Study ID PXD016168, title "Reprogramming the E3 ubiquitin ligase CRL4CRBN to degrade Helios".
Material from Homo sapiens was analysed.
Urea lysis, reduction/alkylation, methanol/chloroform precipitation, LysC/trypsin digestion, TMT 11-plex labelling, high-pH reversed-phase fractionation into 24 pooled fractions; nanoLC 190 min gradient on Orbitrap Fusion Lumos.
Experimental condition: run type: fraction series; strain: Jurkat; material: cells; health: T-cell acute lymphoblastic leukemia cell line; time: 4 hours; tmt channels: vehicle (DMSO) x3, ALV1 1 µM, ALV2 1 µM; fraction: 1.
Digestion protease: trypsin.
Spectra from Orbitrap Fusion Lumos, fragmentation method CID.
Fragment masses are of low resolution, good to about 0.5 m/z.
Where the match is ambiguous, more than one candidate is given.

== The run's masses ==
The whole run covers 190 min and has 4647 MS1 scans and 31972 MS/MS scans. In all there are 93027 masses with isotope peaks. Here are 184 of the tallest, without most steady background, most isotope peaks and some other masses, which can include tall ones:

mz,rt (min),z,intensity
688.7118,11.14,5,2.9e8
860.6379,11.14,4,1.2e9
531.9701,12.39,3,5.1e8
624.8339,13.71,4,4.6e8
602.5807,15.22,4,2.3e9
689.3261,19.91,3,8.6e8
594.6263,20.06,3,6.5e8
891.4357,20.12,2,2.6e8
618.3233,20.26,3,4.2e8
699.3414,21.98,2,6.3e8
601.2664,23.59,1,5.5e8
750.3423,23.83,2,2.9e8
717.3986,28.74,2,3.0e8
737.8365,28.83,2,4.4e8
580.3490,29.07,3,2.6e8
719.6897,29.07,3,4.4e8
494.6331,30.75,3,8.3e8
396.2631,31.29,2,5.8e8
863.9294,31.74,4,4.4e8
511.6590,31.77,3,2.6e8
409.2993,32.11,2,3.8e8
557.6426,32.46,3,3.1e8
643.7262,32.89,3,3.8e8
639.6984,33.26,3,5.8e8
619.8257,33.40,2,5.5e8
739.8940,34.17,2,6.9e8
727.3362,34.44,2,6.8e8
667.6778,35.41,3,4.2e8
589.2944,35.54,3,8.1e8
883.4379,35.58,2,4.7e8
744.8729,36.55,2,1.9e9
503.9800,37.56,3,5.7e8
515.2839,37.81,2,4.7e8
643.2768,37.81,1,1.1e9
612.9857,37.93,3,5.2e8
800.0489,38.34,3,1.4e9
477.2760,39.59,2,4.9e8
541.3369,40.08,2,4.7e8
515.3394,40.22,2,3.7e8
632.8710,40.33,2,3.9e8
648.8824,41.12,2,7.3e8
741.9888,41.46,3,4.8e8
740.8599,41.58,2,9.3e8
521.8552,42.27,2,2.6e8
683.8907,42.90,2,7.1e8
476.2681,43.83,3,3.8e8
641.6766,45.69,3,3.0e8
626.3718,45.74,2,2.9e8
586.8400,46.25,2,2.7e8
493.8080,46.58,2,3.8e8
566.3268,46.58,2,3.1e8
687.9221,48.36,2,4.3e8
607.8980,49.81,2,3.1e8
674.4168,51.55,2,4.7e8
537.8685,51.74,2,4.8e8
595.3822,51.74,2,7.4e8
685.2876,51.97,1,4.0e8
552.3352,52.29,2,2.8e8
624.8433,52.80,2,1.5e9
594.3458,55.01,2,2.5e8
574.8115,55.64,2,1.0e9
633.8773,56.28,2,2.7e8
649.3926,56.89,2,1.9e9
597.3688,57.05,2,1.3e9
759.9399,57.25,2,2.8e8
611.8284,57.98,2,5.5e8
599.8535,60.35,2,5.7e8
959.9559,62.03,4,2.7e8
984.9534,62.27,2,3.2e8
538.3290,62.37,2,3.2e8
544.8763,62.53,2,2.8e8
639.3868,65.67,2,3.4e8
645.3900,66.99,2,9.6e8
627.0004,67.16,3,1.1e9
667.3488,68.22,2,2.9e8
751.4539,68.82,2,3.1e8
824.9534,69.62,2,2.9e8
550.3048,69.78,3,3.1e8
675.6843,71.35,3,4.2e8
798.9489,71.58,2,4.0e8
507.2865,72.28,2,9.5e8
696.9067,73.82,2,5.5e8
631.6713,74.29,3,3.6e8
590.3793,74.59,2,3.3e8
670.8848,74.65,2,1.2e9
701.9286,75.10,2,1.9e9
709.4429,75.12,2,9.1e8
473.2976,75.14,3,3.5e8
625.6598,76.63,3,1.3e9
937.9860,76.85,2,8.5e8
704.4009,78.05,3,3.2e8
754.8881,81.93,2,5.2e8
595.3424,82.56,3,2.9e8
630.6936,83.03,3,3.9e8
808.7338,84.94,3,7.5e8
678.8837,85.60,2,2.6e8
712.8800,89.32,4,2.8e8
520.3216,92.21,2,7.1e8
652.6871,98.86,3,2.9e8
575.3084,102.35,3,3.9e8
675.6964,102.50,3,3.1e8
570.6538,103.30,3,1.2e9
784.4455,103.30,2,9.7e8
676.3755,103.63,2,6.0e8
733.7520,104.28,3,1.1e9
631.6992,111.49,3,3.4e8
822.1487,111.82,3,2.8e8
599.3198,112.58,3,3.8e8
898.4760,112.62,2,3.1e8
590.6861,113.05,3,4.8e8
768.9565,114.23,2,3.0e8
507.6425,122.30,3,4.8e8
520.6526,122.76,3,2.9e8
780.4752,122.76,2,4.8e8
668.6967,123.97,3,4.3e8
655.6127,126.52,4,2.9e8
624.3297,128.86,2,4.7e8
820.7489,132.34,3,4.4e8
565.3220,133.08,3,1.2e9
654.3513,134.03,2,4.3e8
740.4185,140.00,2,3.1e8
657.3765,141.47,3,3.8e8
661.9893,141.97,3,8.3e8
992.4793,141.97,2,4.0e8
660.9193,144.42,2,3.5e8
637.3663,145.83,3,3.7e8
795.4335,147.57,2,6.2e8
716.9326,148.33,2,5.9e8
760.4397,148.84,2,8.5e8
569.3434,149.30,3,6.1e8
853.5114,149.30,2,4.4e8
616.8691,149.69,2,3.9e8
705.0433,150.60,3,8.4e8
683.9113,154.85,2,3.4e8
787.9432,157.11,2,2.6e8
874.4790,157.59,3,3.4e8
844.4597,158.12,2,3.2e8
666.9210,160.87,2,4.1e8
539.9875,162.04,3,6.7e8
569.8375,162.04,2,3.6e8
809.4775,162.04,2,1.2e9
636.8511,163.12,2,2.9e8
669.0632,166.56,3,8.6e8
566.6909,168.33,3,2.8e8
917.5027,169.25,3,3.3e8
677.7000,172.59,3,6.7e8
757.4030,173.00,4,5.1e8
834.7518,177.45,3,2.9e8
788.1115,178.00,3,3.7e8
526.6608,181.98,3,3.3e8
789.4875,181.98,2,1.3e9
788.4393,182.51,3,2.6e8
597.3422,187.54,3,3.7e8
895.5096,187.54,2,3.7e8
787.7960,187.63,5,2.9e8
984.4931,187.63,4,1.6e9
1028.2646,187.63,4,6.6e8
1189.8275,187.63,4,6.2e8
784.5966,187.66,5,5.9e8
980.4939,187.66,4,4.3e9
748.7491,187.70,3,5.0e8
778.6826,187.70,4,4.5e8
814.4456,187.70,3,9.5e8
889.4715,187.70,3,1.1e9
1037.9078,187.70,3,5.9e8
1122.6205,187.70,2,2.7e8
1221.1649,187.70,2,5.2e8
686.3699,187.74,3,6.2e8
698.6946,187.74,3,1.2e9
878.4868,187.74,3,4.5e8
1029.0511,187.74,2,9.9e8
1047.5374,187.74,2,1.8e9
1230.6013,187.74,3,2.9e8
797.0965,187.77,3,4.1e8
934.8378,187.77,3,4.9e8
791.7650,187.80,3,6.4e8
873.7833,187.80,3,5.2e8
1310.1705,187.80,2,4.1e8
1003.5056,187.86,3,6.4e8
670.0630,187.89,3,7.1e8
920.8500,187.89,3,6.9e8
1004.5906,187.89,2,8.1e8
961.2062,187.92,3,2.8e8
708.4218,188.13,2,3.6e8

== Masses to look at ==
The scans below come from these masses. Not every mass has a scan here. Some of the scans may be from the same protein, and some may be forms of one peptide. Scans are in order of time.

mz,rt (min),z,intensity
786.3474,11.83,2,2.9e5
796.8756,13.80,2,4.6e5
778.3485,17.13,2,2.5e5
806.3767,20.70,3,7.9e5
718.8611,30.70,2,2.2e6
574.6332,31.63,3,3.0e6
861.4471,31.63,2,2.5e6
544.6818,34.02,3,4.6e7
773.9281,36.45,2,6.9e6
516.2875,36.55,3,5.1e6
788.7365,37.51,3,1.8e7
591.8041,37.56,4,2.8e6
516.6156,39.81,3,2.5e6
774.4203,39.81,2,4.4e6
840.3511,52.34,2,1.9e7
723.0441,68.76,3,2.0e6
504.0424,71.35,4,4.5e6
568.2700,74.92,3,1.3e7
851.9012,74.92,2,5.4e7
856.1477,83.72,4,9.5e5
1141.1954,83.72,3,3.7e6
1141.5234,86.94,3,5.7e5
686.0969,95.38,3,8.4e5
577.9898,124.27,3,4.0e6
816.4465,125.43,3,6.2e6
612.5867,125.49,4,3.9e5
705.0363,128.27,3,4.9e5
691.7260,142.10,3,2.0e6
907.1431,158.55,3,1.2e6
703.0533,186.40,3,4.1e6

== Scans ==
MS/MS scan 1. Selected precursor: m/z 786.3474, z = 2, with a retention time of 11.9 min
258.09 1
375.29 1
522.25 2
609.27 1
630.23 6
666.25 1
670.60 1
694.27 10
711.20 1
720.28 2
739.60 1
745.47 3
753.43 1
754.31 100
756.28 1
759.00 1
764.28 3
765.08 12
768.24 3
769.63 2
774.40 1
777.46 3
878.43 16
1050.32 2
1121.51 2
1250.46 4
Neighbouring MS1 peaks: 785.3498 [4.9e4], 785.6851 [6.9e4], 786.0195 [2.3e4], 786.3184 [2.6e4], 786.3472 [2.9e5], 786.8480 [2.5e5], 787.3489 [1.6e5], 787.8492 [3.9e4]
Peptide: (tmt)-YESGPDGGEEM(ox)R
Estimated probability: 99%
Protein: Isoform S of Kinesin light chain 1 (KLC1, Q07866-8)
Marked peaks: b2 (522.25) | b3 (609.27) | y6 (694.27) | b5-H2O (745.47) | p-H2O²⁺ (777.46) | b6 (878.43) | b9 (1121.51) | b10 (1250.46)

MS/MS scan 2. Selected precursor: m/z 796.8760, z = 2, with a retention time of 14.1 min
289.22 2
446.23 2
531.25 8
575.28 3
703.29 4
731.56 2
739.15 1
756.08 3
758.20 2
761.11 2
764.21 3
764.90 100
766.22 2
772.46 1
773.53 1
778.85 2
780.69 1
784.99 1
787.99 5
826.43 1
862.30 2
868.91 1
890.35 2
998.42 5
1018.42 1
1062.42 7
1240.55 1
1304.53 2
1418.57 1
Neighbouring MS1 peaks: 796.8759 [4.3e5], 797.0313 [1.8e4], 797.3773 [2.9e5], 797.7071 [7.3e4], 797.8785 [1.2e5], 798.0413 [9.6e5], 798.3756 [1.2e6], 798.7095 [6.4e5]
Peptide: (tmt)-SEEQPM(ox)DLENR
Estimated probability: 99%
Protein: Remodeling and spacing factor 1 (RSF1, Q96T23)
Marked peaks: b2 (446.23) | y4 (531.25) | b3 (575.28) | b4 (703.29) | p-H2O²⁺ (787.99) | b7 (1062.42) | b9 (1304.53) | b10 (1418.57)

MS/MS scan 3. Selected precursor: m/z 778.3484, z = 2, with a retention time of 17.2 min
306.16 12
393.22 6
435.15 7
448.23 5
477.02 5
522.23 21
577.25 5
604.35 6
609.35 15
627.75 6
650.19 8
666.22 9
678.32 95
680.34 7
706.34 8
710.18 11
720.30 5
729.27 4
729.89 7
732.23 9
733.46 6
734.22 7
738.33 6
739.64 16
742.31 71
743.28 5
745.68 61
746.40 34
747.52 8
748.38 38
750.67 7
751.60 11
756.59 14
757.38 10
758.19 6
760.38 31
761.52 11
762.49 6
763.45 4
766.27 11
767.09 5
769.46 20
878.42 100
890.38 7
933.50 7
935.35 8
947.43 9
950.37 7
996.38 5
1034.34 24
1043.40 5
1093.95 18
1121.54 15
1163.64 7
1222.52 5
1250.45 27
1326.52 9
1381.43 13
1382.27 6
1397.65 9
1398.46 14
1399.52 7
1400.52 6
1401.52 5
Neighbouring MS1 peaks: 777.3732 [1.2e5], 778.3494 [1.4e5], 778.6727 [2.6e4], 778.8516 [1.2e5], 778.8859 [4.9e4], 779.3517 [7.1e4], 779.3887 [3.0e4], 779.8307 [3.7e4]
Compared with scan 1, this peptide measures about 16.00 Da lighter. The peaks in common include that scan's b2, b3, b6, b9 and b10. Shifted by that mass: that scan's y6 to 678.32.
Peptide: (tmt)-YESGPDGGEEMR
Estimated probability: 99%
Protein: Isoform S of Kinesin light chain 1 (KLC1, Q07866-8)
Marked peaks: y2 (306.16) | b1 (393.22) | y3 (435.15) | b2 (522.23) | b3 (609.35) | b4 (666.22) | y6 (678.32) | p-H2O²⁺ (769.46) | b6 (878.42) | y8 (890.38) | b7 (935.35) | y9 (947.43) | y10 (1034.34) | b9 (1121.54) | a10 (1222.52) | b10 (1250.45) | b11 (1381.43) | b11 13C (1382.27)

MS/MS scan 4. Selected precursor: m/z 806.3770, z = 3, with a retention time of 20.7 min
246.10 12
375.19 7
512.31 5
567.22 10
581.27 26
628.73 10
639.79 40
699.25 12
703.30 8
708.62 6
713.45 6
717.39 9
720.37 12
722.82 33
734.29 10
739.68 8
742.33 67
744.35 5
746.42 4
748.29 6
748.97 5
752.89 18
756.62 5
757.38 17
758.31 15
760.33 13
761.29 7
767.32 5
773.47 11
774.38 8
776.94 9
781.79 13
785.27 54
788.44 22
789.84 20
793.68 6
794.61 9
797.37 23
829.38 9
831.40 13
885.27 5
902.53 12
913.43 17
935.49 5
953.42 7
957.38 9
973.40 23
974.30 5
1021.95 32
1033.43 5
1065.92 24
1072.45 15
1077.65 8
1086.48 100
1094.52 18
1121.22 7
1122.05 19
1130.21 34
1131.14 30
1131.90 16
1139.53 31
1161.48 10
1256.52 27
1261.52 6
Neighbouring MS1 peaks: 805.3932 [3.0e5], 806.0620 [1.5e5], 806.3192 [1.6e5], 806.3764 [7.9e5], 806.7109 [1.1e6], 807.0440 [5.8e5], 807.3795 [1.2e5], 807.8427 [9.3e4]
Peptide: not identified

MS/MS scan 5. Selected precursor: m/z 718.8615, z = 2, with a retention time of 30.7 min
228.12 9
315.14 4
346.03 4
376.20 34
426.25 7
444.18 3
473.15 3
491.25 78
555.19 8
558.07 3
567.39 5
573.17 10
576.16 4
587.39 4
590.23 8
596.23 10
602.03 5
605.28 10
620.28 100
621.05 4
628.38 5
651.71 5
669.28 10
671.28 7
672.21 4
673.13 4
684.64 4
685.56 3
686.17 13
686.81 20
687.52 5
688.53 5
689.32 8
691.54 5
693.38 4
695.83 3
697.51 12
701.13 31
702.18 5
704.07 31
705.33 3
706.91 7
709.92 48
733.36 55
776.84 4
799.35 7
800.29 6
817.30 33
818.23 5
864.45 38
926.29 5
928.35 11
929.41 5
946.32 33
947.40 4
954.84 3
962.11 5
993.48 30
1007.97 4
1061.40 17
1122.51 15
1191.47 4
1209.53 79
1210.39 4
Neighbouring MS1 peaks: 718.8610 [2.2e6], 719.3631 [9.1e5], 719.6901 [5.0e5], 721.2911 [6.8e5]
Peptide: VQSEEMLEDK(tmt)
Estimated probability: 99%
Protein: Probable ATP-dependent RNA helicase DHX37 (DHX37, Q8IY37)
Marked peaks: b2 (228.12) | b3 (315.14) | y1 (376.20) | b4-H2O (426.25) | b4 (444.18) | y2-H2O (473.15) | y2 (491.25) | b5-H2O (555.19) | b5 (573.17) | y8-H2O²⁺ (596.23) | y8²⁺ (605.28) | y3 (620.28) | y9²⁺ (669.28) | b6-H2O (686.17) | p-H2O²⁺ (709.92) | y4 (733.36) | b7-H2O (799.35) | b7 (817.30) | b7 13C (818.23) | y5 (864.45) | b8-H2O (928.35) | b8 (946.32) | b8 13C (947.40) | y6 (993.48) | b9 (1061.40) | y7 (1122.51) | y8-H2O (1191.47) | y8 (1209.53) | y8 13C (1210.39)

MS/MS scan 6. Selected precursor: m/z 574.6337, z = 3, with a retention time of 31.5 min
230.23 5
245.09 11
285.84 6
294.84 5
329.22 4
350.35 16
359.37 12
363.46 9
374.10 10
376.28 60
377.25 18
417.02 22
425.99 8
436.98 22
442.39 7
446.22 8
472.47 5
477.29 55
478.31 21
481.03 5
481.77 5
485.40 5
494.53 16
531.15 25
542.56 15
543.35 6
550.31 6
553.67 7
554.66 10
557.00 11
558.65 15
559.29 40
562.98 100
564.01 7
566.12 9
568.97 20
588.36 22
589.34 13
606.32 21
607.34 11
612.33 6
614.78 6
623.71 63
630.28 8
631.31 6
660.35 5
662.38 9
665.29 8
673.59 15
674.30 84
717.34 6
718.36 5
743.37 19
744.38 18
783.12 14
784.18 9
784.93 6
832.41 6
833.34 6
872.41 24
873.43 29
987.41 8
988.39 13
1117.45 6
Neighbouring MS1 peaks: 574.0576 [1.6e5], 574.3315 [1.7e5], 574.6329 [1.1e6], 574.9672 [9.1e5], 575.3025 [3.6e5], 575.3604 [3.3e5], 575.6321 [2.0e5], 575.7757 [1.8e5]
Peptide: (tmt)-ESPSLEDEETK(tmt)
Estimated probability: 99%
Protein: Remodeling and spacing factor 1 (RSF1, Q96T23)
Marked peaks: y1 (376.28) | y1 13C (377.25) | y5²⁺ (425.99) | b6²⁺ (436.98) | b2 (446.22) | y2 (477.29) | y2 13C (478.31) | b7-H2O²⁺ (485.40) | b7²⁺ (494.53) | b8²⁺ (558.65) | p-H2O³⁺ (568.97) | y3-H2O (588.36) | y3 (606.32) | b4-H2O (612.33) | b9²⁺ (623.71) | b4 (630.28) | b10²⁺ (674.30) | y4-H2O (717.34) | b5 (743.37) | y5-H2O (832.41) | b6 (872.41) | b7 (987.41)

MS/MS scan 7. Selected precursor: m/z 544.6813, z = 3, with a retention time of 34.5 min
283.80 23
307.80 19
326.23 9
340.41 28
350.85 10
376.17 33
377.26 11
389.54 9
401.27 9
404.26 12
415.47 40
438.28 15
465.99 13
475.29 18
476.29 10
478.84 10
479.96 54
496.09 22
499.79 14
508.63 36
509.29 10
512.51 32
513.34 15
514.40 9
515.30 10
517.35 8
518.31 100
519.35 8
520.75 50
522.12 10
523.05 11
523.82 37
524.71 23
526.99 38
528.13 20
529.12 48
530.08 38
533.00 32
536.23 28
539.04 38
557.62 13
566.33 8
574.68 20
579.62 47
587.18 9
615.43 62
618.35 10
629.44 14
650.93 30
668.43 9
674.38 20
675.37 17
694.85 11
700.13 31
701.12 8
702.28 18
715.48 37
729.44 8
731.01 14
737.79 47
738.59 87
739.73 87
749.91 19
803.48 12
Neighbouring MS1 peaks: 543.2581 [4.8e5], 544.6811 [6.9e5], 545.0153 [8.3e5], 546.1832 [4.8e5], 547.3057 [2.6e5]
Peptide: (tmt)-K(tmt)LEEGAAVK(tmt)
Estimated probability: 99%
Protein: CapZ-interacting protein (RCSD1, Q6JBY9)
Marked peaks: b2²⁺ (350.85) | y1 (376.17) | y1 13C (377.26) | b3²⁺ (415.47) | y2 (475.29) | b4²⁺ (479.96) | b5²⁺ (508.63) | p-H2O³⁺ (539.04) | b7²⁺ (579.62) | y5 (674.38) | y6 (803.48)

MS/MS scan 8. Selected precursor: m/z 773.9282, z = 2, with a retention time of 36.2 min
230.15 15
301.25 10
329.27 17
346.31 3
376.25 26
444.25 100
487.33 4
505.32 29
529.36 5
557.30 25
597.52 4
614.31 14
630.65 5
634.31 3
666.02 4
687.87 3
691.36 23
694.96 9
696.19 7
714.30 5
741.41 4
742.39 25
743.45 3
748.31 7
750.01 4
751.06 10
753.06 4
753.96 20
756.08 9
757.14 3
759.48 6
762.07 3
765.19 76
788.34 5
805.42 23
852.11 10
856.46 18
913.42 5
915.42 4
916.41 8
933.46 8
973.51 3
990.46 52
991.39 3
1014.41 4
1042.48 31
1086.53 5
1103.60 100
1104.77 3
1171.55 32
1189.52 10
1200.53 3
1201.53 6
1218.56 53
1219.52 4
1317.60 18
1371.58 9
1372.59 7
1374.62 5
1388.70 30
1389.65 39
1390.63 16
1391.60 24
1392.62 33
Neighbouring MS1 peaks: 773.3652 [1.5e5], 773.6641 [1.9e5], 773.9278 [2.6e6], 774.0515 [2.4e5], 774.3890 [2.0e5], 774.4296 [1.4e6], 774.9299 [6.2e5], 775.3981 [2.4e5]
Peptide: (tmt)-VDLGQNGEEK(tmt)
Estimated probability: 99%
Protein: CapZ-interacting protein (RCSD1, Q6JBY9)
Marked peaks: a1 (301.25) | b1 (329.27) | y1 (376.25) | b2 (444.25) | y2-H2O (487.33) | y2 (505.32) | a3 (529.36) | b3 (557.30) | b4 (614.31) | y3 (634.31) | y4 (691.36) | b5 (742.39) | b5 13C (743.45) | p-H2O²⁺ (765.19) | y5-NH3 (788.34) | y5 (805.42) | b6 (856.46) | b7 (913.42) | y6-H2O (915.42) | y6-NH3 (916.41) | y6 (933.46) | y7-NH3 (973.51) | y7 (990.46) | y7 13C (991.39) | b8 (1042.48) | y8-NH3 (1086.53) | y8 (1103.60) | y8 13C (1104.77) | b9 (1171.55) | y9-H2O (1200.53) | y9-NH3 (1201.53) | y9 (1218.56) | y9 13C (1219.52)

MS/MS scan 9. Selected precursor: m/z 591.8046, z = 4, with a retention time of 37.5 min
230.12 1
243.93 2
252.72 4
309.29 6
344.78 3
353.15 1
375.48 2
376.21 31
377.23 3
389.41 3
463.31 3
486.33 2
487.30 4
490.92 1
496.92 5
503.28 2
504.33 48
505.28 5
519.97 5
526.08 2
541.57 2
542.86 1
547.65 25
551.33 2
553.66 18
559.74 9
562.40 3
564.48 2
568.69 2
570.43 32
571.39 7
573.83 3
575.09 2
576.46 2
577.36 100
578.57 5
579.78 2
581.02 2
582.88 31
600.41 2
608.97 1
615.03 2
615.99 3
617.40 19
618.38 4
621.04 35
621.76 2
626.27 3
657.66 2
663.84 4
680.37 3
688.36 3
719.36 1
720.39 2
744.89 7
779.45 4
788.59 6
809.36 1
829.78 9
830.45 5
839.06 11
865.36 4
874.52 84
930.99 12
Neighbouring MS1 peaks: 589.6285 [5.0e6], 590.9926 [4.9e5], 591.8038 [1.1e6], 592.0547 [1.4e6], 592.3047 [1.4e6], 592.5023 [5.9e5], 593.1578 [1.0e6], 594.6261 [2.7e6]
Peptide: (tmt)-RGEGEDEVEEESTALQK(tmt)
Estimated probability: 99%
Protein: Remodeling and spacing factor 1 (RSF1, Q96T23)
Marked peaks: y1 (376.21) | y1 13C (377.23) | y2-NH3 (487.30) | y2 (504.33) | y2 13C (505.28) | b8²⁺ (551.33) | b9²⁺ (615.99) | y3 (617.40) | y3 13C (618.38) | b10²⁺ (680.37) | y4 (688.36) | b11²⁺ (744.89) | b13-H2O²⁺ (829.78) | b13²⁺ (839.06) | b14²⁺ (874.52) | b15²⁺ (930.99)

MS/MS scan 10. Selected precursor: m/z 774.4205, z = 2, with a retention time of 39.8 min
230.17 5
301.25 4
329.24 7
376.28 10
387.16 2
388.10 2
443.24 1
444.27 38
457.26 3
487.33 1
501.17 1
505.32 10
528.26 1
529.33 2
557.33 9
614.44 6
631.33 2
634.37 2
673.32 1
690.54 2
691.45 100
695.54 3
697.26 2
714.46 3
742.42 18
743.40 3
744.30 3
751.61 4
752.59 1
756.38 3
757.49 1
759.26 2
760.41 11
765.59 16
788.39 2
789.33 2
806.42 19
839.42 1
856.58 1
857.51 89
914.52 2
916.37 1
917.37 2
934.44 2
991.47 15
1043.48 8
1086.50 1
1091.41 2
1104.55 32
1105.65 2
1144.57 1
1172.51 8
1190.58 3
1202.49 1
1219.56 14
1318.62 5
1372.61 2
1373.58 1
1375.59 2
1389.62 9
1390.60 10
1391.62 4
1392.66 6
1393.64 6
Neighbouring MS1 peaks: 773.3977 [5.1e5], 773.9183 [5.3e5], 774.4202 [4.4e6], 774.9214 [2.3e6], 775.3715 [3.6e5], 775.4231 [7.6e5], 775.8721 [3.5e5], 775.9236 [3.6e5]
Compared with scan 8, the neutral mass is about 0.98 Da heavier. Shared peaks include that scan's b2, b3, b4, b5, y1, y2, y3 and y4.
Peptide: (tmt)-VDLGQN(deam)GEEK(tmt)
Estimated probability: 99%
Protein: CapZ-interacting protein (RCSD1, Q6JBY9)
Marked peaks: a1 (301.25) | b1 (329.24) | y1 (376.28) | b2 (444.27) | y2 (505.32) | b3 (557.33) | b4 (614.44) | y3 (634.37) | y4 (691.45) | a5 (714.46) | b5 (742.42) | b5 13C (743.40) | p-H2O²⁺ (765.59) | y5-H2O (788.39) | y5 (806.42) | b6-H2O (839.42) | b6 (857.51) | b7 (914.52) | y6 (934.44) | y7 (991.47) | b8 (1043.48) | y8 (1104.55) | y8 13C (1105.65) | b9 (1172.51) | y9 (1219.56)

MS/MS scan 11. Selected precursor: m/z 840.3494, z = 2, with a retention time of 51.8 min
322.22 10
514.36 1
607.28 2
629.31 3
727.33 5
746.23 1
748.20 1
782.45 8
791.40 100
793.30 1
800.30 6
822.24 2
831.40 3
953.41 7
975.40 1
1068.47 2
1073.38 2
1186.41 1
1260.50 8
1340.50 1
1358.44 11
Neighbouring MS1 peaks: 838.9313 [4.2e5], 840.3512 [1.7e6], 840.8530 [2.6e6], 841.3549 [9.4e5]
Peptide: (tmt)-SQS(ph)DC(cam)GELGDFR
Estimated probability: 50%
Alternative assignments: (tmt)-S(ph)QSDC(cam)GELGDFR (45%)
These differ only in where the modification sits.
Protein: CapZ-interacting protein (RCSD1, Q6JBY9)
Marked peaks (first sequence): y2 (322.22) | b3-H3PO4 (514.36) | y5 (607.28) | b4-H3PO4 (629.31) | b4 (727.33) | p-H3PO4²⁺ (791.40) | p-H2O²⁺ (831.40) | y8 (953.41) | b7-H3PO4 (975.40) | y9 (1068.47) | b7 (1073.38) | b8 (1186.41) | b10-H3PO4 (1260.50) | b10-H2O (1340.50) | b10 (1358.44)

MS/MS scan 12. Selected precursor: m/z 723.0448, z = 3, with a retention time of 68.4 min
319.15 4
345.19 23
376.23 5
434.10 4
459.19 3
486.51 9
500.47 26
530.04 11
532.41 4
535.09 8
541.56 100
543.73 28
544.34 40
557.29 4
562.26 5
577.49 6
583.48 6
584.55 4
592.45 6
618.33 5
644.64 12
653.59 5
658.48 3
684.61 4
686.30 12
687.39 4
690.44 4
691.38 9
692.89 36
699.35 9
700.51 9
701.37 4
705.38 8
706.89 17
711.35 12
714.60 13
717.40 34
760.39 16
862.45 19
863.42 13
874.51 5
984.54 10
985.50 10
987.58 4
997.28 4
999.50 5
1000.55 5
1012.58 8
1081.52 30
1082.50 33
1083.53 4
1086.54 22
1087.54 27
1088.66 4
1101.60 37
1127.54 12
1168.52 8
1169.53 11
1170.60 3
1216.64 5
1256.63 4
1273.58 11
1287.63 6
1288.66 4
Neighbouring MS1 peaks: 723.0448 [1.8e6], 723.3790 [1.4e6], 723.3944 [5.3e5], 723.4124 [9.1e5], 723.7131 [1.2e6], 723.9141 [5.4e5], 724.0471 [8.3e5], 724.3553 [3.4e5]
Peptide: (tmt)-AMVSPFHSPPSTPSSPGVR
Estimated probability: 90%
Protein: CapZ-interacting protein (RCSD1, Q6JBY9)
Marked peaks: b7²⁺ (500.47) | y11²⁺ (541.56) | b8²⁺ (543.73) | b9²⁺ (592.45) | b4 (618.33) | y13²⁺ (653.59) | b11²⁺ (684.61) | y7 (699.35) | p-H2O³⁺ (717.40) | b6 (862.45) | b6 13C (863.42) | y10 (984.54) | b18²⁺ (997.28) | b7 (999.50) | y11 (1081.52) | b8 (1086.54) | y12 (1168.52) | y13-H2O (1287.63) | y13-H2O 13C (1288.66)

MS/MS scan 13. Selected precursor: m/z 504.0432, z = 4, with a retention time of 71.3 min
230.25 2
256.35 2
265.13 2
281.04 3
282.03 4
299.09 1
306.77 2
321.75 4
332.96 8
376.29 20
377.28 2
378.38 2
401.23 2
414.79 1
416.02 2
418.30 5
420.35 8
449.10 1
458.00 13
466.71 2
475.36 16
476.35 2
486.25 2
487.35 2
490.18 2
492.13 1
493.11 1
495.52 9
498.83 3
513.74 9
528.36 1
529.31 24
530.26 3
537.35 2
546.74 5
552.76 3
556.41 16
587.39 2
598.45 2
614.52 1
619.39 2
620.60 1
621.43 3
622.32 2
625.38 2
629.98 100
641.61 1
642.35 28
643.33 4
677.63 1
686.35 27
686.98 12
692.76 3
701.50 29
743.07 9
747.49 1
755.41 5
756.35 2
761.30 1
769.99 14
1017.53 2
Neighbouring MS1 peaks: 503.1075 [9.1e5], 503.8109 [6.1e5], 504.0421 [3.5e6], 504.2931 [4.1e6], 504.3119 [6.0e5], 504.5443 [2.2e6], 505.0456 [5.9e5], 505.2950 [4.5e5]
Peptide: (tmt)-NGQLLFDRPMHVK(tmt)
Estimated probability: 99%
Protein: Heterogeneous nuclear ribonucleoprotein M (HNRNPM, P52272)
Marked peaks: y3²⁺ (306.77) | y1 (376.29) | y1 13C (377.28) | y9³⁺ (458.00) | y2 (475.36) | y2 13C (476.35) | y6²⁺ (498.83) | b11³⁺ (513.74) | b3 (529.31) | b3 13C (530.26) | y7²⁺ (556.41) | b8²⁺ (587.39) | y8²⁺ (629.98) | b4 (642.35) | b4 13C (643.33) | y9²⁺ (686.35) | b10²⁺ (701.50) | y10²⁺ (743.07) | b5 (755.41) | b5 13C (756.35) | b11²⁺ (769.99) | b7 (1017.53)

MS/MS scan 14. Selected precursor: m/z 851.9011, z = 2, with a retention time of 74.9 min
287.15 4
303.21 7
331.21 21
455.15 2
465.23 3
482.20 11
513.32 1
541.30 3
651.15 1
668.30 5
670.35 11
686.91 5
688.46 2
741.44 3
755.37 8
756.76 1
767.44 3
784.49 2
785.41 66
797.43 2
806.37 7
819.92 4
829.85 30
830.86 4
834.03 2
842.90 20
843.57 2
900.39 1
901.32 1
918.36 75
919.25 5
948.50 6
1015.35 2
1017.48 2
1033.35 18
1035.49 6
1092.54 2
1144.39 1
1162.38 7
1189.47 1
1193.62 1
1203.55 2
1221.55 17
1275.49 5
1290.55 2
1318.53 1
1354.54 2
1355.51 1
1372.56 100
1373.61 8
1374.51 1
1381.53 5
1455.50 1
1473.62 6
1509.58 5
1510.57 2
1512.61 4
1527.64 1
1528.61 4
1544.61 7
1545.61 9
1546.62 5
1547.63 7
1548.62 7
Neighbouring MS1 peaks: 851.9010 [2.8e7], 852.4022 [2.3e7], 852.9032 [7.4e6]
Peptide: (tmt)-TPLEDYSGEC(cam)FR
Estimated probability: 99%
Protein: Probable ATP-dependent RNA helicase DHX37 (DHX37, Q8IY37)
Marked peaks: a1 (303.21) | b1 (331.21) | y3-NH3 (465.23) | y3 (482.20) | a3 (513.32) | b3 (541.30) | y5 (668.30) | b4 (670.35) | y11²⁺ (686.91) | y6 (755.37) | b5-H2O (767.44) | b5 (785.41) | p-H2O²⁺ (842.90) | y7-H2O (900.39) | y7 (918.36) | y7 13C (919.25) | b6 (948.50) | y8-H2O (1015.35) | b7-H2O (1017.48) | y8 (1033.35) | b7 (1035.49) | b8 (1092.54) | y9-H2O (1144.39) | y9 (1162.38) | b9-H2O (1203.55) | b9 (1221.55) | y10 (1275.49) | y11-H2O (1354.54) | y11 (1372.56) | y11 13C (1373.61) | b10 (1381.53) | b11 (1528.61)

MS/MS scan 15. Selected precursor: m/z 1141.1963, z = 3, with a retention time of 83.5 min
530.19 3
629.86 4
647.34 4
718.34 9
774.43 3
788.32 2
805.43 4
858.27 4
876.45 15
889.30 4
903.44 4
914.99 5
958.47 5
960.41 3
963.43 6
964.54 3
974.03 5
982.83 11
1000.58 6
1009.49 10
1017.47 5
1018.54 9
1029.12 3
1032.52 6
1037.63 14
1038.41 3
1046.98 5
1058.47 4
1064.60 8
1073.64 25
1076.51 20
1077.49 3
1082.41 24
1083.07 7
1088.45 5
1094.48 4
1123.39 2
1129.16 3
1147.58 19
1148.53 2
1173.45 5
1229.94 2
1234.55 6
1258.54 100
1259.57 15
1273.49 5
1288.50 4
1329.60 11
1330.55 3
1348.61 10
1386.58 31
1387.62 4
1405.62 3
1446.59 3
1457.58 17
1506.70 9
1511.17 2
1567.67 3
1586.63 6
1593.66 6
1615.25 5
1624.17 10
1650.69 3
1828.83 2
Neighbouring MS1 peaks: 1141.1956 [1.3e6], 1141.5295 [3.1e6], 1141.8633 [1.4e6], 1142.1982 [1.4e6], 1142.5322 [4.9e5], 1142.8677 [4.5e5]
Peptide: (tmt)-DNSTASASLASNGTSGGQEAGAPEEEEDELLR
Estimated probability: 99%
Protein: Remodeling and spacing factor 1 (RSF1, Q96T23)
Marked peaks: y10²⁺ (629.86) | b4 (647.34) | b5 (718.34) | y6 (774.43) | b6-NH3 (788.32) | b6 (805.43) | b7 (876.45) | y7 (903.44) | y17²⁺ (914.99) | y18²⁺ (958.47) | b8 (963.43) | b8 13C (964.54) | b19-H2O²⁺ (974.03) | b19²⁺ (982.83) | b20²⁺ (1018.54) | y8 (1032.52) | y20²⁺ (1037.63) | b21²⁺ (1046.98) | b9-H2O (1058.47) | b22-H2O²⁺ (1073.64) | b9 (1076.51) | b9 13C (1077.49) | b22²⁺ (1082.41) | y21²⁺ (1094.48) | b10 (1147.58) | b10 13C (1148.53) | y23²⁺ (1173.45) | y24²⁺ (1229.94) | b11 (1234.55) | y10 (1258.54) | y10 13C (1259.57) | y25²⁺ (1273.49) | y11 (1329.60) | b12 (1348.61) | y12 (1386.58) | b13 (1405.62) | b28²⁺ (1446.59) | y13 (1457.58) | b14 (1506.70) | b29²⁺ (1511.17) | b30²⁺ (1567.67) | y14 (1586.63) | b15 (1593.66) | b31-H2O²⁺ (1615.25) | b31²⁺ (1624.17) | b16 (1650.69) | y17 (1828.83)

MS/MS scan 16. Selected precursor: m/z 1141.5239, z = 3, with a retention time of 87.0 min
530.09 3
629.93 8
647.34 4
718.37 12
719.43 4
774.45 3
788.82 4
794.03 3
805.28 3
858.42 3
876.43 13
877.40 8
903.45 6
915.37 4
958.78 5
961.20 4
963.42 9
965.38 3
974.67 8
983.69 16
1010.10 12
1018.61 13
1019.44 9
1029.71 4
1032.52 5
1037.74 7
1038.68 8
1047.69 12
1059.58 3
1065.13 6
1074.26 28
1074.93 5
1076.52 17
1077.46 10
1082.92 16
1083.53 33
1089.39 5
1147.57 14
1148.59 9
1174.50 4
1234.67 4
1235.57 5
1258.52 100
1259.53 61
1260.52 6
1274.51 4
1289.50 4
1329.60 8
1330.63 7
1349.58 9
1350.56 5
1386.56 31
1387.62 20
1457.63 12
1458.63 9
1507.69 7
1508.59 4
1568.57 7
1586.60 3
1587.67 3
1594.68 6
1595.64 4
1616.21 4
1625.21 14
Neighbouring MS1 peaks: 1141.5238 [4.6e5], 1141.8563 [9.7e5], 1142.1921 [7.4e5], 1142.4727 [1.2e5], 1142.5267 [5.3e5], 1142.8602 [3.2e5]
Relative to scan 15, this peptide measures about 0.98 Da heavier. The peaks in common include that scan's y7, y8, y10, y10²⁺, y11, y12, y13 and y14.
Peptide: (tmt)-DNSTASASLASN(deam)GTSGGQEAGAPEEEEDELLR
Estimated probability: 90%
Protein: Remodeling and spacing factor 1 (RSF1, Q96T23)
Marked peaks: y10²⁺ (629.93) | b4 (647.34) | b5 (718.37) | b5 13C (719.43) | y6 (774.45) | y14²⁺ (794.03) | b6 (805.28) | b7-H2O (858.42) | b7 (876.43) | y7 (903.45) | b8 (963.42) | b19²⁺ (983.69) | b20-H2O²⁺ (1010.10) | y8 (1032.52) | b21²⁺ (1047.69) | b9-NH3 (1059.58) | b22-H2O²⁺ (1074.26) | b9 (1076.52) | b9 13C (1077.46) | b22²⁺ (1082.92) | b10 (1147.57) | b10 13C (1148.59) | b11 (1234.67) | y10 (1258.52) | y10 13C (1259.53) | y11 (1329.60) | y11 13C (1330.63) | b12 (1349.58) | b12 13C (1350.56) | y12 (1386.56) | y12 13C (1387.62) | y13 (1457.63) | y13 13C (1458.63) | b14 (1507.69) | b14 13C (1508.59) | y14 (1586.60) | y14 13C (1587.67) | b15 (1594.68) | b15 13C (1595.64) | b31²⁺ (1625.21)

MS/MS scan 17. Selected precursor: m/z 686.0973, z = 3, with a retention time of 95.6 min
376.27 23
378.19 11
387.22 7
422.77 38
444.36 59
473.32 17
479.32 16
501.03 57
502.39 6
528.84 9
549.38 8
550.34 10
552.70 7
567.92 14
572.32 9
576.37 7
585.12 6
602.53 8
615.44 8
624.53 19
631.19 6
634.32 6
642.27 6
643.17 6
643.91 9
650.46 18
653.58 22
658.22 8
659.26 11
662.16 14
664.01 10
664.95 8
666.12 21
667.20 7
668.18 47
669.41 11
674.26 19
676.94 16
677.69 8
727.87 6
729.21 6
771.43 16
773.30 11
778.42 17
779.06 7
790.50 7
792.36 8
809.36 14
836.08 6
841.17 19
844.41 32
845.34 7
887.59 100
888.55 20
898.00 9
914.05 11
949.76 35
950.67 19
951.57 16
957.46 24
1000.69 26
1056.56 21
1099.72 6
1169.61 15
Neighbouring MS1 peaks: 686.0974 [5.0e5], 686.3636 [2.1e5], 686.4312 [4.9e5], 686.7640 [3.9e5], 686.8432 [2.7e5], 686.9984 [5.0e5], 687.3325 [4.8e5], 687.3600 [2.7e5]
Peptide: (tmt)-GVDASNALVLPGK(tmt)K(tmt)
Estimated probability: 99%
Protein: Probable ATP-dependent RNA helicase DHX37 (DHX37, Q8IY37)
Marked peaks: y1 (376.27) | b7²⁺ (422.77) | y4²⁺ (444.36) | a3 (473.32) | b8²⁺ (479.32) | y5²⁺ (501.03) | b9²⁺ (528.84) | y6²⁺ (550.34) | b4 (572.32) | b10-H2O²⁺ (576.37) | b12-H2O²⁺ (653.58) | b5 (659.26) | b6 (773.30) | y11²⁺ (778.42) | y3 (790.50) | y12²⁺ (836.08) | b13²⁺ (841.17) | b7 (844.41) | b7 13C (845.34) | y4 (887.59) | y4 13C (888.55) | b8 (957.46) | y5 (1000.69) | b9 (1056.56) | y6 (1099.72) | b10 (1169.61)

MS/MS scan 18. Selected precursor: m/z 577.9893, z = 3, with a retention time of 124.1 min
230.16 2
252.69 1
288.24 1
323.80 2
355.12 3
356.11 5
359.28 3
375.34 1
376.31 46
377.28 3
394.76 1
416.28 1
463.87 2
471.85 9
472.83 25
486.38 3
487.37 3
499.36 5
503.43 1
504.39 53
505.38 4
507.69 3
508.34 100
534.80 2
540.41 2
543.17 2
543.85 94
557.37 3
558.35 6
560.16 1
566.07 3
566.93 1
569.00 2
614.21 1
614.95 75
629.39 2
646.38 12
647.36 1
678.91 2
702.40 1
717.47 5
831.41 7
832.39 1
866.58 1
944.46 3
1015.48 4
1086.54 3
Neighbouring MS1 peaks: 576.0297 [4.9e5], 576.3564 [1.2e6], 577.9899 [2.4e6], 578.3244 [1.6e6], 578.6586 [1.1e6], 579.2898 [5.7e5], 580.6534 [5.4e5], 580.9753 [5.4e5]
Peptide: (tmt)-DDLEELAAAAQK(tmt)
Estimated probability: 99%
Protein: Pseudouridylate synthase RPUSD2 (RPUSD2, Q8IZ73)
Marked peaks: y4²⁺ (323.80) | y1 (376.31) | y1 13C (377.28) | b6-H2O²⁺ (463.87) | b6²⁺ (472.83) | y2-H2O (486.38) | y2-NH3 (487.37) | b7-H2O²⁺ (499.36) | y2 (504.39) | y2 13C (505.38) | b7²⁺ (508.34) | b8-H2O²⁺ (534.80) | b8²⁺ (543.85) | y3-H2O (557.37) | y3-NH3 (558.35) | b10²⁺ (614.95) | y4-NH3 (629.39) | y4 (646.38) | y4 13C (647.36) | b11²⁺ (678.91) | b4 (702.40) | y5 (717.47) | b5 (831.41) | b5 13C (832.39) | b6 (944.46) | b7 (1015.48) | b8 (1086.54)

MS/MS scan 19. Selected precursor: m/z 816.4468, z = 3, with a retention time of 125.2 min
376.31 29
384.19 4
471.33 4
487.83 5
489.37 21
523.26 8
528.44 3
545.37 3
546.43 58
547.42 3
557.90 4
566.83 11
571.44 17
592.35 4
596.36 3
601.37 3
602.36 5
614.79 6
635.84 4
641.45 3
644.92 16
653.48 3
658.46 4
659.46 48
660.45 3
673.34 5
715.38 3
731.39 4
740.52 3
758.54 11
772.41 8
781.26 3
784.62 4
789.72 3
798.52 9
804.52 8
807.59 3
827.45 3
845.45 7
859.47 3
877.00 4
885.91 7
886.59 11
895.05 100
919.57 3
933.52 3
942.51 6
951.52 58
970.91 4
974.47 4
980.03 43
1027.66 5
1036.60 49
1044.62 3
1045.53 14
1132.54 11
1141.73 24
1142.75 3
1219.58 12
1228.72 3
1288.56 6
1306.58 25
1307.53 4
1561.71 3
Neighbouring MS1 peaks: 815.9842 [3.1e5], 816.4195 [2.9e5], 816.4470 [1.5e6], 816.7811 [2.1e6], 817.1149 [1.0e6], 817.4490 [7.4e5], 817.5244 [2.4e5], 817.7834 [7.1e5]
Peptide: (tmt)-QLMEQDASSSPSAQVIGLK(tmt)
Estimated probability: 99%
Protein: Oxysterol-binding protein-related protein 3 (OSBPL3, Q9H4L5)
Marked peaks: y1 (376.31) | y2 (489.37) | b7²⁺ or y8²⁺ (523.26) | y3-H2O (528.44) | y3 (546.43) | y3 13C (547.42) | b8²⁺ (566.83) | y9²⁺ (571.44) | b9-H2O²⁺ (601.37) | b3 (602.36) | y4-H2O (641.45) | b10-H2O²⁺ (644.92) | y11²⁺ (658.46) | y4 (659.46) | y4 13C (660.45) | b4 (731.39) | y5-H2O (740.52) | y5 (758.54) | b13-H2O²⁺ (772.41) | b14²⁺ (845.45) | b5 (859.47) | b15-H2O²⁺ (885.91) | y6 (886.59) | b15²⁺ (895.05) | b16-H2O²⁺ (942.51) | b16²⁺ (951.52) | b6 (974.47) | b17²⁺ (980.03) | b18²⁺ (1036.60) | y8 (1044.62) | b7 or y18²⁺ (1045.53) | b8 (1132.54) | y9 (1141.73) | y9 13C (1142.75) | b9 (1219.58) | y10 (1228.72) | b10 (1306.58) | b10 13C (1307.53) | b13 (1561.71)

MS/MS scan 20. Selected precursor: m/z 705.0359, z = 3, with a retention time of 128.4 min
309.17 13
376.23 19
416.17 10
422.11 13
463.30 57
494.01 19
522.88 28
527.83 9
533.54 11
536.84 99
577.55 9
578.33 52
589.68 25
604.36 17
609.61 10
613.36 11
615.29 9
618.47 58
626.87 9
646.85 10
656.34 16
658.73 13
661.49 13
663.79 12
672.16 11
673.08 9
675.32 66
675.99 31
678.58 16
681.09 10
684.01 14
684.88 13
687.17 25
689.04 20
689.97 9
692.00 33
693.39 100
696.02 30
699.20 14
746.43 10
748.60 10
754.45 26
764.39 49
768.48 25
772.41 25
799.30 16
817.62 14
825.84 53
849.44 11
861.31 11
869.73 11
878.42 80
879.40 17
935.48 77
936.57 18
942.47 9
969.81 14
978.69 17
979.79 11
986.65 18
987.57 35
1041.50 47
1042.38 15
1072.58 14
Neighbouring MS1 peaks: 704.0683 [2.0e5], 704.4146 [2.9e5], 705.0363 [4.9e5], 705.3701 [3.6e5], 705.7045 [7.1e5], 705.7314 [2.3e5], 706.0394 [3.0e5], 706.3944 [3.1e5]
Peptide: (tmt)-WVTVGYHYNWDSK(tmt)
Estimated probability: 99%
Protein: Nucleic acid dioxygenase ALKBH1 (ALKBH1, Q13686)
Marked peaks: y1 (376.23) | b1 (416.17) | y2 (463.30) | b7²⁺ (536.84) | y3 (578.33) | y7²⁺ (589.68) | b8²⁺ (618.47) | b9²⁺ (675.32) | b5-H2O (754.45) | y4 (764.39) | b10²⁺ (768.48) | b5 (772.41) | b11²⁺ (825.84) | y12²⁺ (849.44) | y5 (878.42) | y5 13C (879.40) | b6 (935.48) | b6 13C (936.57) | y6 (1041.50) | y6 13C (1042.38) | b7 (1072.58)

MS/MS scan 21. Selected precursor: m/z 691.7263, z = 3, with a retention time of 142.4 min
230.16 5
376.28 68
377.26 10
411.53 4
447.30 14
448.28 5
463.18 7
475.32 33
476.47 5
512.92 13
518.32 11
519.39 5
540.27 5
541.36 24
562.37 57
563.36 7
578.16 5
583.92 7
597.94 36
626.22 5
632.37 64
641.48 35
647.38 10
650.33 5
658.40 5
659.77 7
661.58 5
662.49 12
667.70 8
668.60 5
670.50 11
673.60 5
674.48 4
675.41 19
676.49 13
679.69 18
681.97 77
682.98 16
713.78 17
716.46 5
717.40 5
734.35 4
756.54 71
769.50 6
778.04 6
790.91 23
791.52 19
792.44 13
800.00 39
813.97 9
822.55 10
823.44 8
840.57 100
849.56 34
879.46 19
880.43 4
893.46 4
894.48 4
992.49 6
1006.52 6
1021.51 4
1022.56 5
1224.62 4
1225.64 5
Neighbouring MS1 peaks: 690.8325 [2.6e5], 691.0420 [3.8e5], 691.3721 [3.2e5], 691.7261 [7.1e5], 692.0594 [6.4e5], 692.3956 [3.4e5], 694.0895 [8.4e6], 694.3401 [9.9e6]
Peptide: (tmt)-LHGC(cam)IDVGLSVMSVK(tmt)
Estimated probability: 99%
Protein: Oxysterol-binding protein-related protein 3 (OSBPL3, Q9H4L5)
Marked peaks: y1 (376.28) | y1 13C (377.26) | y2 (475.32) | y2 13C (476.47) | b7²⁺ (512.92) | b8²⁺ (541.36) | y3 (562.37) | y3 13C (563.36) | b9²⁺ (597.94) | y10²⁺ (632.37) | b10²⁺ (641.48) | y4-H2O (675.41) | b11-H2O²⁺ (681.97) | b12²⁺ (756.54) | b13-H2O²⁺ (790.91) | b13²⁺ (800.00) | b14-H2O²⁺ (840.57) | b14²⁺ (849.56) | y6 (879.46) | y6 13C (880.43) | y7 (992.49) | b7-H2O (1006.52)

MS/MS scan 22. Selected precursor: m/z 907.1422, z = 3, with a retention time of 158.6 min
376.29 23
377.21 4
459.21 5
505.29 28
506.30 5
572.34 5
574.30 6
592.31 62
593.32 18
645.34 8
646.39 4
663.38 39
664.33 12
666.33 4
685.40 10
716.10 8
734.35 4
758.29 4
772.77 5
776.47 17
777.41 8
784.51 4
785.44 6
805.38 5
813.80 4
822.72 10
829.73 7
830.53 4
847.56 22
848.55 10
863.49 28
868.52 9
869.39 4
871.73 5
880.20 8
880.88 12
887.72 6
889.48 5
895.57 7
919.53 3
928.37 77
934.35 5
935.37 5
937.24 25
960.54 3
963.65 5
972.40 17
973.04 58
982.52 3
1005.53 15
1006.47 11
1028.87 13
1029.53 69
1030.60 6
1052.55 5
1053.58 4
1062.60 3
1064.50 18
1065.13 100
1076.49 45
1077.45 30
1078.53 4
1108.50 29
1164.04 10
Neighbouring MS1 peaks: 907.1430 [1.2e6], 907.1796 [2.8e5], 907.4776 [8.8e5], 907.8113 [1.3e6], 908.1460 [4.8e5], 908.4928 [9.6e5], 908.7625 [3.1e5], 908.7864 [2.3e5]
Peptide: (tmt)-M(ox)EEVAEAAPQELDTIALASEK(tmt)
Estimated probability: 99%
Protein: Pseudouridylate synthase RPUSD2 (RPUSD2, Q8IZ73)
Marked peaks: y1 (376.29) | y2 (505.29) | y3-H2O (574.30) | y3 (592.31) | y3 13C (593.32) | y10²⁺ or y4-H2O (645.34) | y4 (663.38) | y4 13C (664.33) | b11²⁺ (716.10) | b4 (734.35) | y5 (776.47) | b5 (805.38) | y13²⁺ (822.72) | y6 (847.56) | y6 13C (848.55) | b14²⁺ (880.88) | b6 (934.35) | b15²⁺ (937.24) | y7 (960.54) | b16²⁺ (972.40) | b7 (1005.53) | b7 13C (1006.47) | b18²⁺ (1064.50) | b8 (1076.49) | b8 13C (1077.45) | b19²⁺ (1108.50)

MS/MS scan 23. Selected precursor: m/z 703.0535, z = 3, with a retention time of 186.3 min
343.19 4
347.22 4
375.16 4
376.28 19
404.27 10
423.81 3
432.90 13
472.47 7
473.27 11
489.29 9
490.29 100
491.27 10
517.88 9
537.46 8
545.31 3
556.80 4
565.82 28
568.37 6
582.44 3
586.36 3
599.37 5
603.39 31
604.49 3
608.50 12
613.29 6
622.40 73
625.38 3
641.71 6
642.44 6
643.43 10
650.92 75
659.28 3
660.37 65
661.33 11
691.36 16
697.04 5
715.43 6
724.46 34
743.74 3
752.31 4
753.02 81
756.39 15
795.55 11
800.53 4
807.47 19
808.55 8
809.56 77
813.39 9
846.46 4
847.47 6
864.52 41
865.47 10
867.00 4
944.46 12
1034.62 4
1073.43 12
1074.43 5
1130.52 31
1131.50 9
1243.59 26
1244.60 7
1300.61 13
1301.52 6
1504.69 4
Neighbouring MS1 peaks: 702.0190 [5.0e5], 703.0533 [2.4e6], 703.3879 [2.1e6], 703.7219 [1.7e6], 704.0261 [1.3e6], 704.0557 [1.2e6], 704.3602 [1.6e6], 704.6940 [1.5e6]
Peptide: (tmt)-IGPAGMGMEGIGFGINK(tmt)
Estimated probability: 99%
Protein: Heterogeneous nuclear ribonucleoprotein M (HNRNPM, P52272)
Marked peaks: b1 (343.19) | y1 (376.28) | y5²⁺ (404.27) | y6²⁺ (432.90) | y7²⁺ (489.29) | y2 (490.29) | y2 13C (491.27) | y8²⁺ (517.88) | b9²⁺ (537.46) | b10-H2O²⁺ (556.80) | b10²⁺ (565.82) | b4 (568.37) | y9²⁺ (582.44) | y3-NH3 (586.36) | y3 (603.39) | y3 13C (604.49) | b11-H2O²⁺ (613.29) | b11²⁺ (622.40) | b5 (625.38) | y4-NH3 (643.43) | b12²⁺ (650.92) | y4 (660.37) | y4 13C (661.33) | p-H2O³⁺ (697.04) | b13-H2O²⁺ (715.43) | b13²⁺ (724.46) | b14²⁺ (753.02) | b6 (756.39) | b15-H2O²⁺ (800.53) | y5 (807.47) | y5 13C (808.55) | b15²⁺ (809.56) | b7 (813.39) | y6-H2O (846.46) | y6-NH3 (847.47) | y6 (864.52) | y6 13C (865.47) | b8 (944.46) | y8 (1034.62) | b9 (1073.43) | b9 13C (1074.43) | b10 (1130.52) | b10 13C (1131.50) | b11 (1243.59) | b11 13C (1244.60) | b12 (1300.61) | b12 13C (1301.52) | b14 (1504.69)

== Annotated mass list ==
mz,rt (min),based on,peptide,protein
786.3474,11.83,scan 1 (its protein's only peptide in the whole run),(tmt)-YESGPDGGEEM(ox)R,KLC1 (rests on one peptide)
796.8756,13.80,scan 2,(tmt)-SEEQPM(ox)DLENR,RSF1
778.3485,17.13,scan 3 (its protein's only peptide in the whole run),(tmt)-YESGPDGGEEMR,KLC1 (rests on one peptide)
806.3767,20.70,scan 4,unassigned,-
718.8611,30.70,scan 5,VQSEEMLEDK(tmt),DHX37
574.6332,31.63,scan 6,(tmt)-ESPSLEDEETK(tmt),RSF1
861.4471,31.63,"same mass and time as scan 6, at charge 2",(tmt)-ESPSLEDEETK(tmt),RSF1
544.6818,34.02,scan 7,(tmt)-K(tmt)LEEGAAVK(tmt),RCSD1
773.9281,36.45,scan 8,(tmt)-VDLGQNGEEK(tmt),RCSD1
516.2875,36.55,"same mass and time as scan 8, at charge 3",(tmt)-VDLGQNGEEK(tmt),RCSD1
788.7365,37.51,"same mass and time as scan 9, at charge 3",(tmt)-RGEGEDEVEEESTALQK(tmt),RSF1
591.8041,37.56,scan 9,(tmt)-RGEGEDEVEEESTALQK(tmt),RSF1
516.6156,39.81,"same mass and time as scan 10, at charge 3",(tmt)-VDLGQN(deam)GEEK(tmt),RCSD1
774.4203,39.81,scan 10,(tmt)-VDLGQN(deam)GEEK(tmt),RCSD1
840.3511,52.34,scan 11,(tmt)-SQS(ph)DC(cam)GELGDFR (site uncertain),RCSD1
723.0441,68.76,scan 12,(tmt)-AMVSPFHSPPSTPSSPGVR,RCSD1
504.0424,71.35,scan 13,(tmt)-NGQLLFDRPMHVK(tmt),HNRNPM
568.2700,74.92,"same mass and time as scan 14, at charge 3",(tmt)-TPLEDYSGEC(cam)FR,DHX37
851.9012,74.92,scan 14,(tmt)-TPLEDYSGEC(cam)FR,DHX37
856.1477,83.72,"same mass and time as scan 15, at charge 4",(tmt)-DNSTASASLASNGTSGGQEAGAPEEEEDELLR,RSF1
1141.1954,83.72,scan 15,(tmt)-DNSTASASLASNGTSGGQEAGAPEEEEDELLR,RSF1
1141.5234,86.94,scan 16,(tmt)-DNSTASASLASN(deam)GTSGGQEAGAPEEEEDELLR,RSF1
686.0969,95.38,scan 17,(tmt)-GVDASNALVLPGK(tmt)K(tmt),DHX37
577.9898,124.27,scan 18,(tmt)-DDLEELAAAAQK(tmt),RPUSD2
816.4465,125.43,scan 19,(tmt)-QLMEQDASSSPSAQVIGLK(tmt),OSBPL3
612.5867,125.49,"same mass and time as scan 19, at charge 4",(tmt)-QLMEQDASSSPSAQVIGLK(tmt),OSBPL3
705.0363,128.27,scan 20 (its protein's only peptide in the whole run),(tmt)-WVTVGYHYNWDSK(tmt),ALKBH1 (rests on one peptide)
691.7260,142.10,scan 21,(tmt)-LHGC(cam)IDVGLSVMSVK(tmt),OSBPL3
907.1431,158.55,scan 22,(tmt)-M(ox)EEVAEAAPQELDTIALASEK(tmt),RPUSD2
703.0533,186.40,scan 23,(tmt)-IGPAGMGMEGIGFGINK(tmt),HNRNPM

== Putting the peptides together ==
- Scans 2, 6, 9, 15 and 16: 4 peptides of Remodeling and spacing factor 1 (RSF1, Q96T23). These scans cover residues 226-236, 255-265, 800-816 and 1396-1427 of its 1441 residues.
- Scans 5, 14 and 17: 3 peptides of Probable ATP-dependent RNA helicase DHX37 (DHX37, Q8IY37). These scans cover residues 42-55, 447-458 and 941-950 of its 1157 residues.
- Scans 7, 8, 10, 11 and 12: 4 peptides of CapZ-interacting protein (RCSD1, Q6JBY9). These scans cover residues 58-67, 113-131, 177-188 and 338-346 of its 416 residues.
- Scans 13 and 23: 2 peptides of Heterogeneous nuclear ribonucleoprotein M (HNRNPM, P52272). These scans cover residues 265-277 and 329-345 of its 730 residues.
- Scans 18 and 22: 2 peptides of Pseudouridylate synthase RPUSD2 (RPUSD2, Q8IZ73). These scans cover residues 452-484 of its 545 residues.
- Scans 19 and 21: 2 peptides of Oxysterol-binding protein-related protein 3 (OSBPL3, Q9H4L5). These scans cover residues 95-109 and 363-381 of its 887 residues.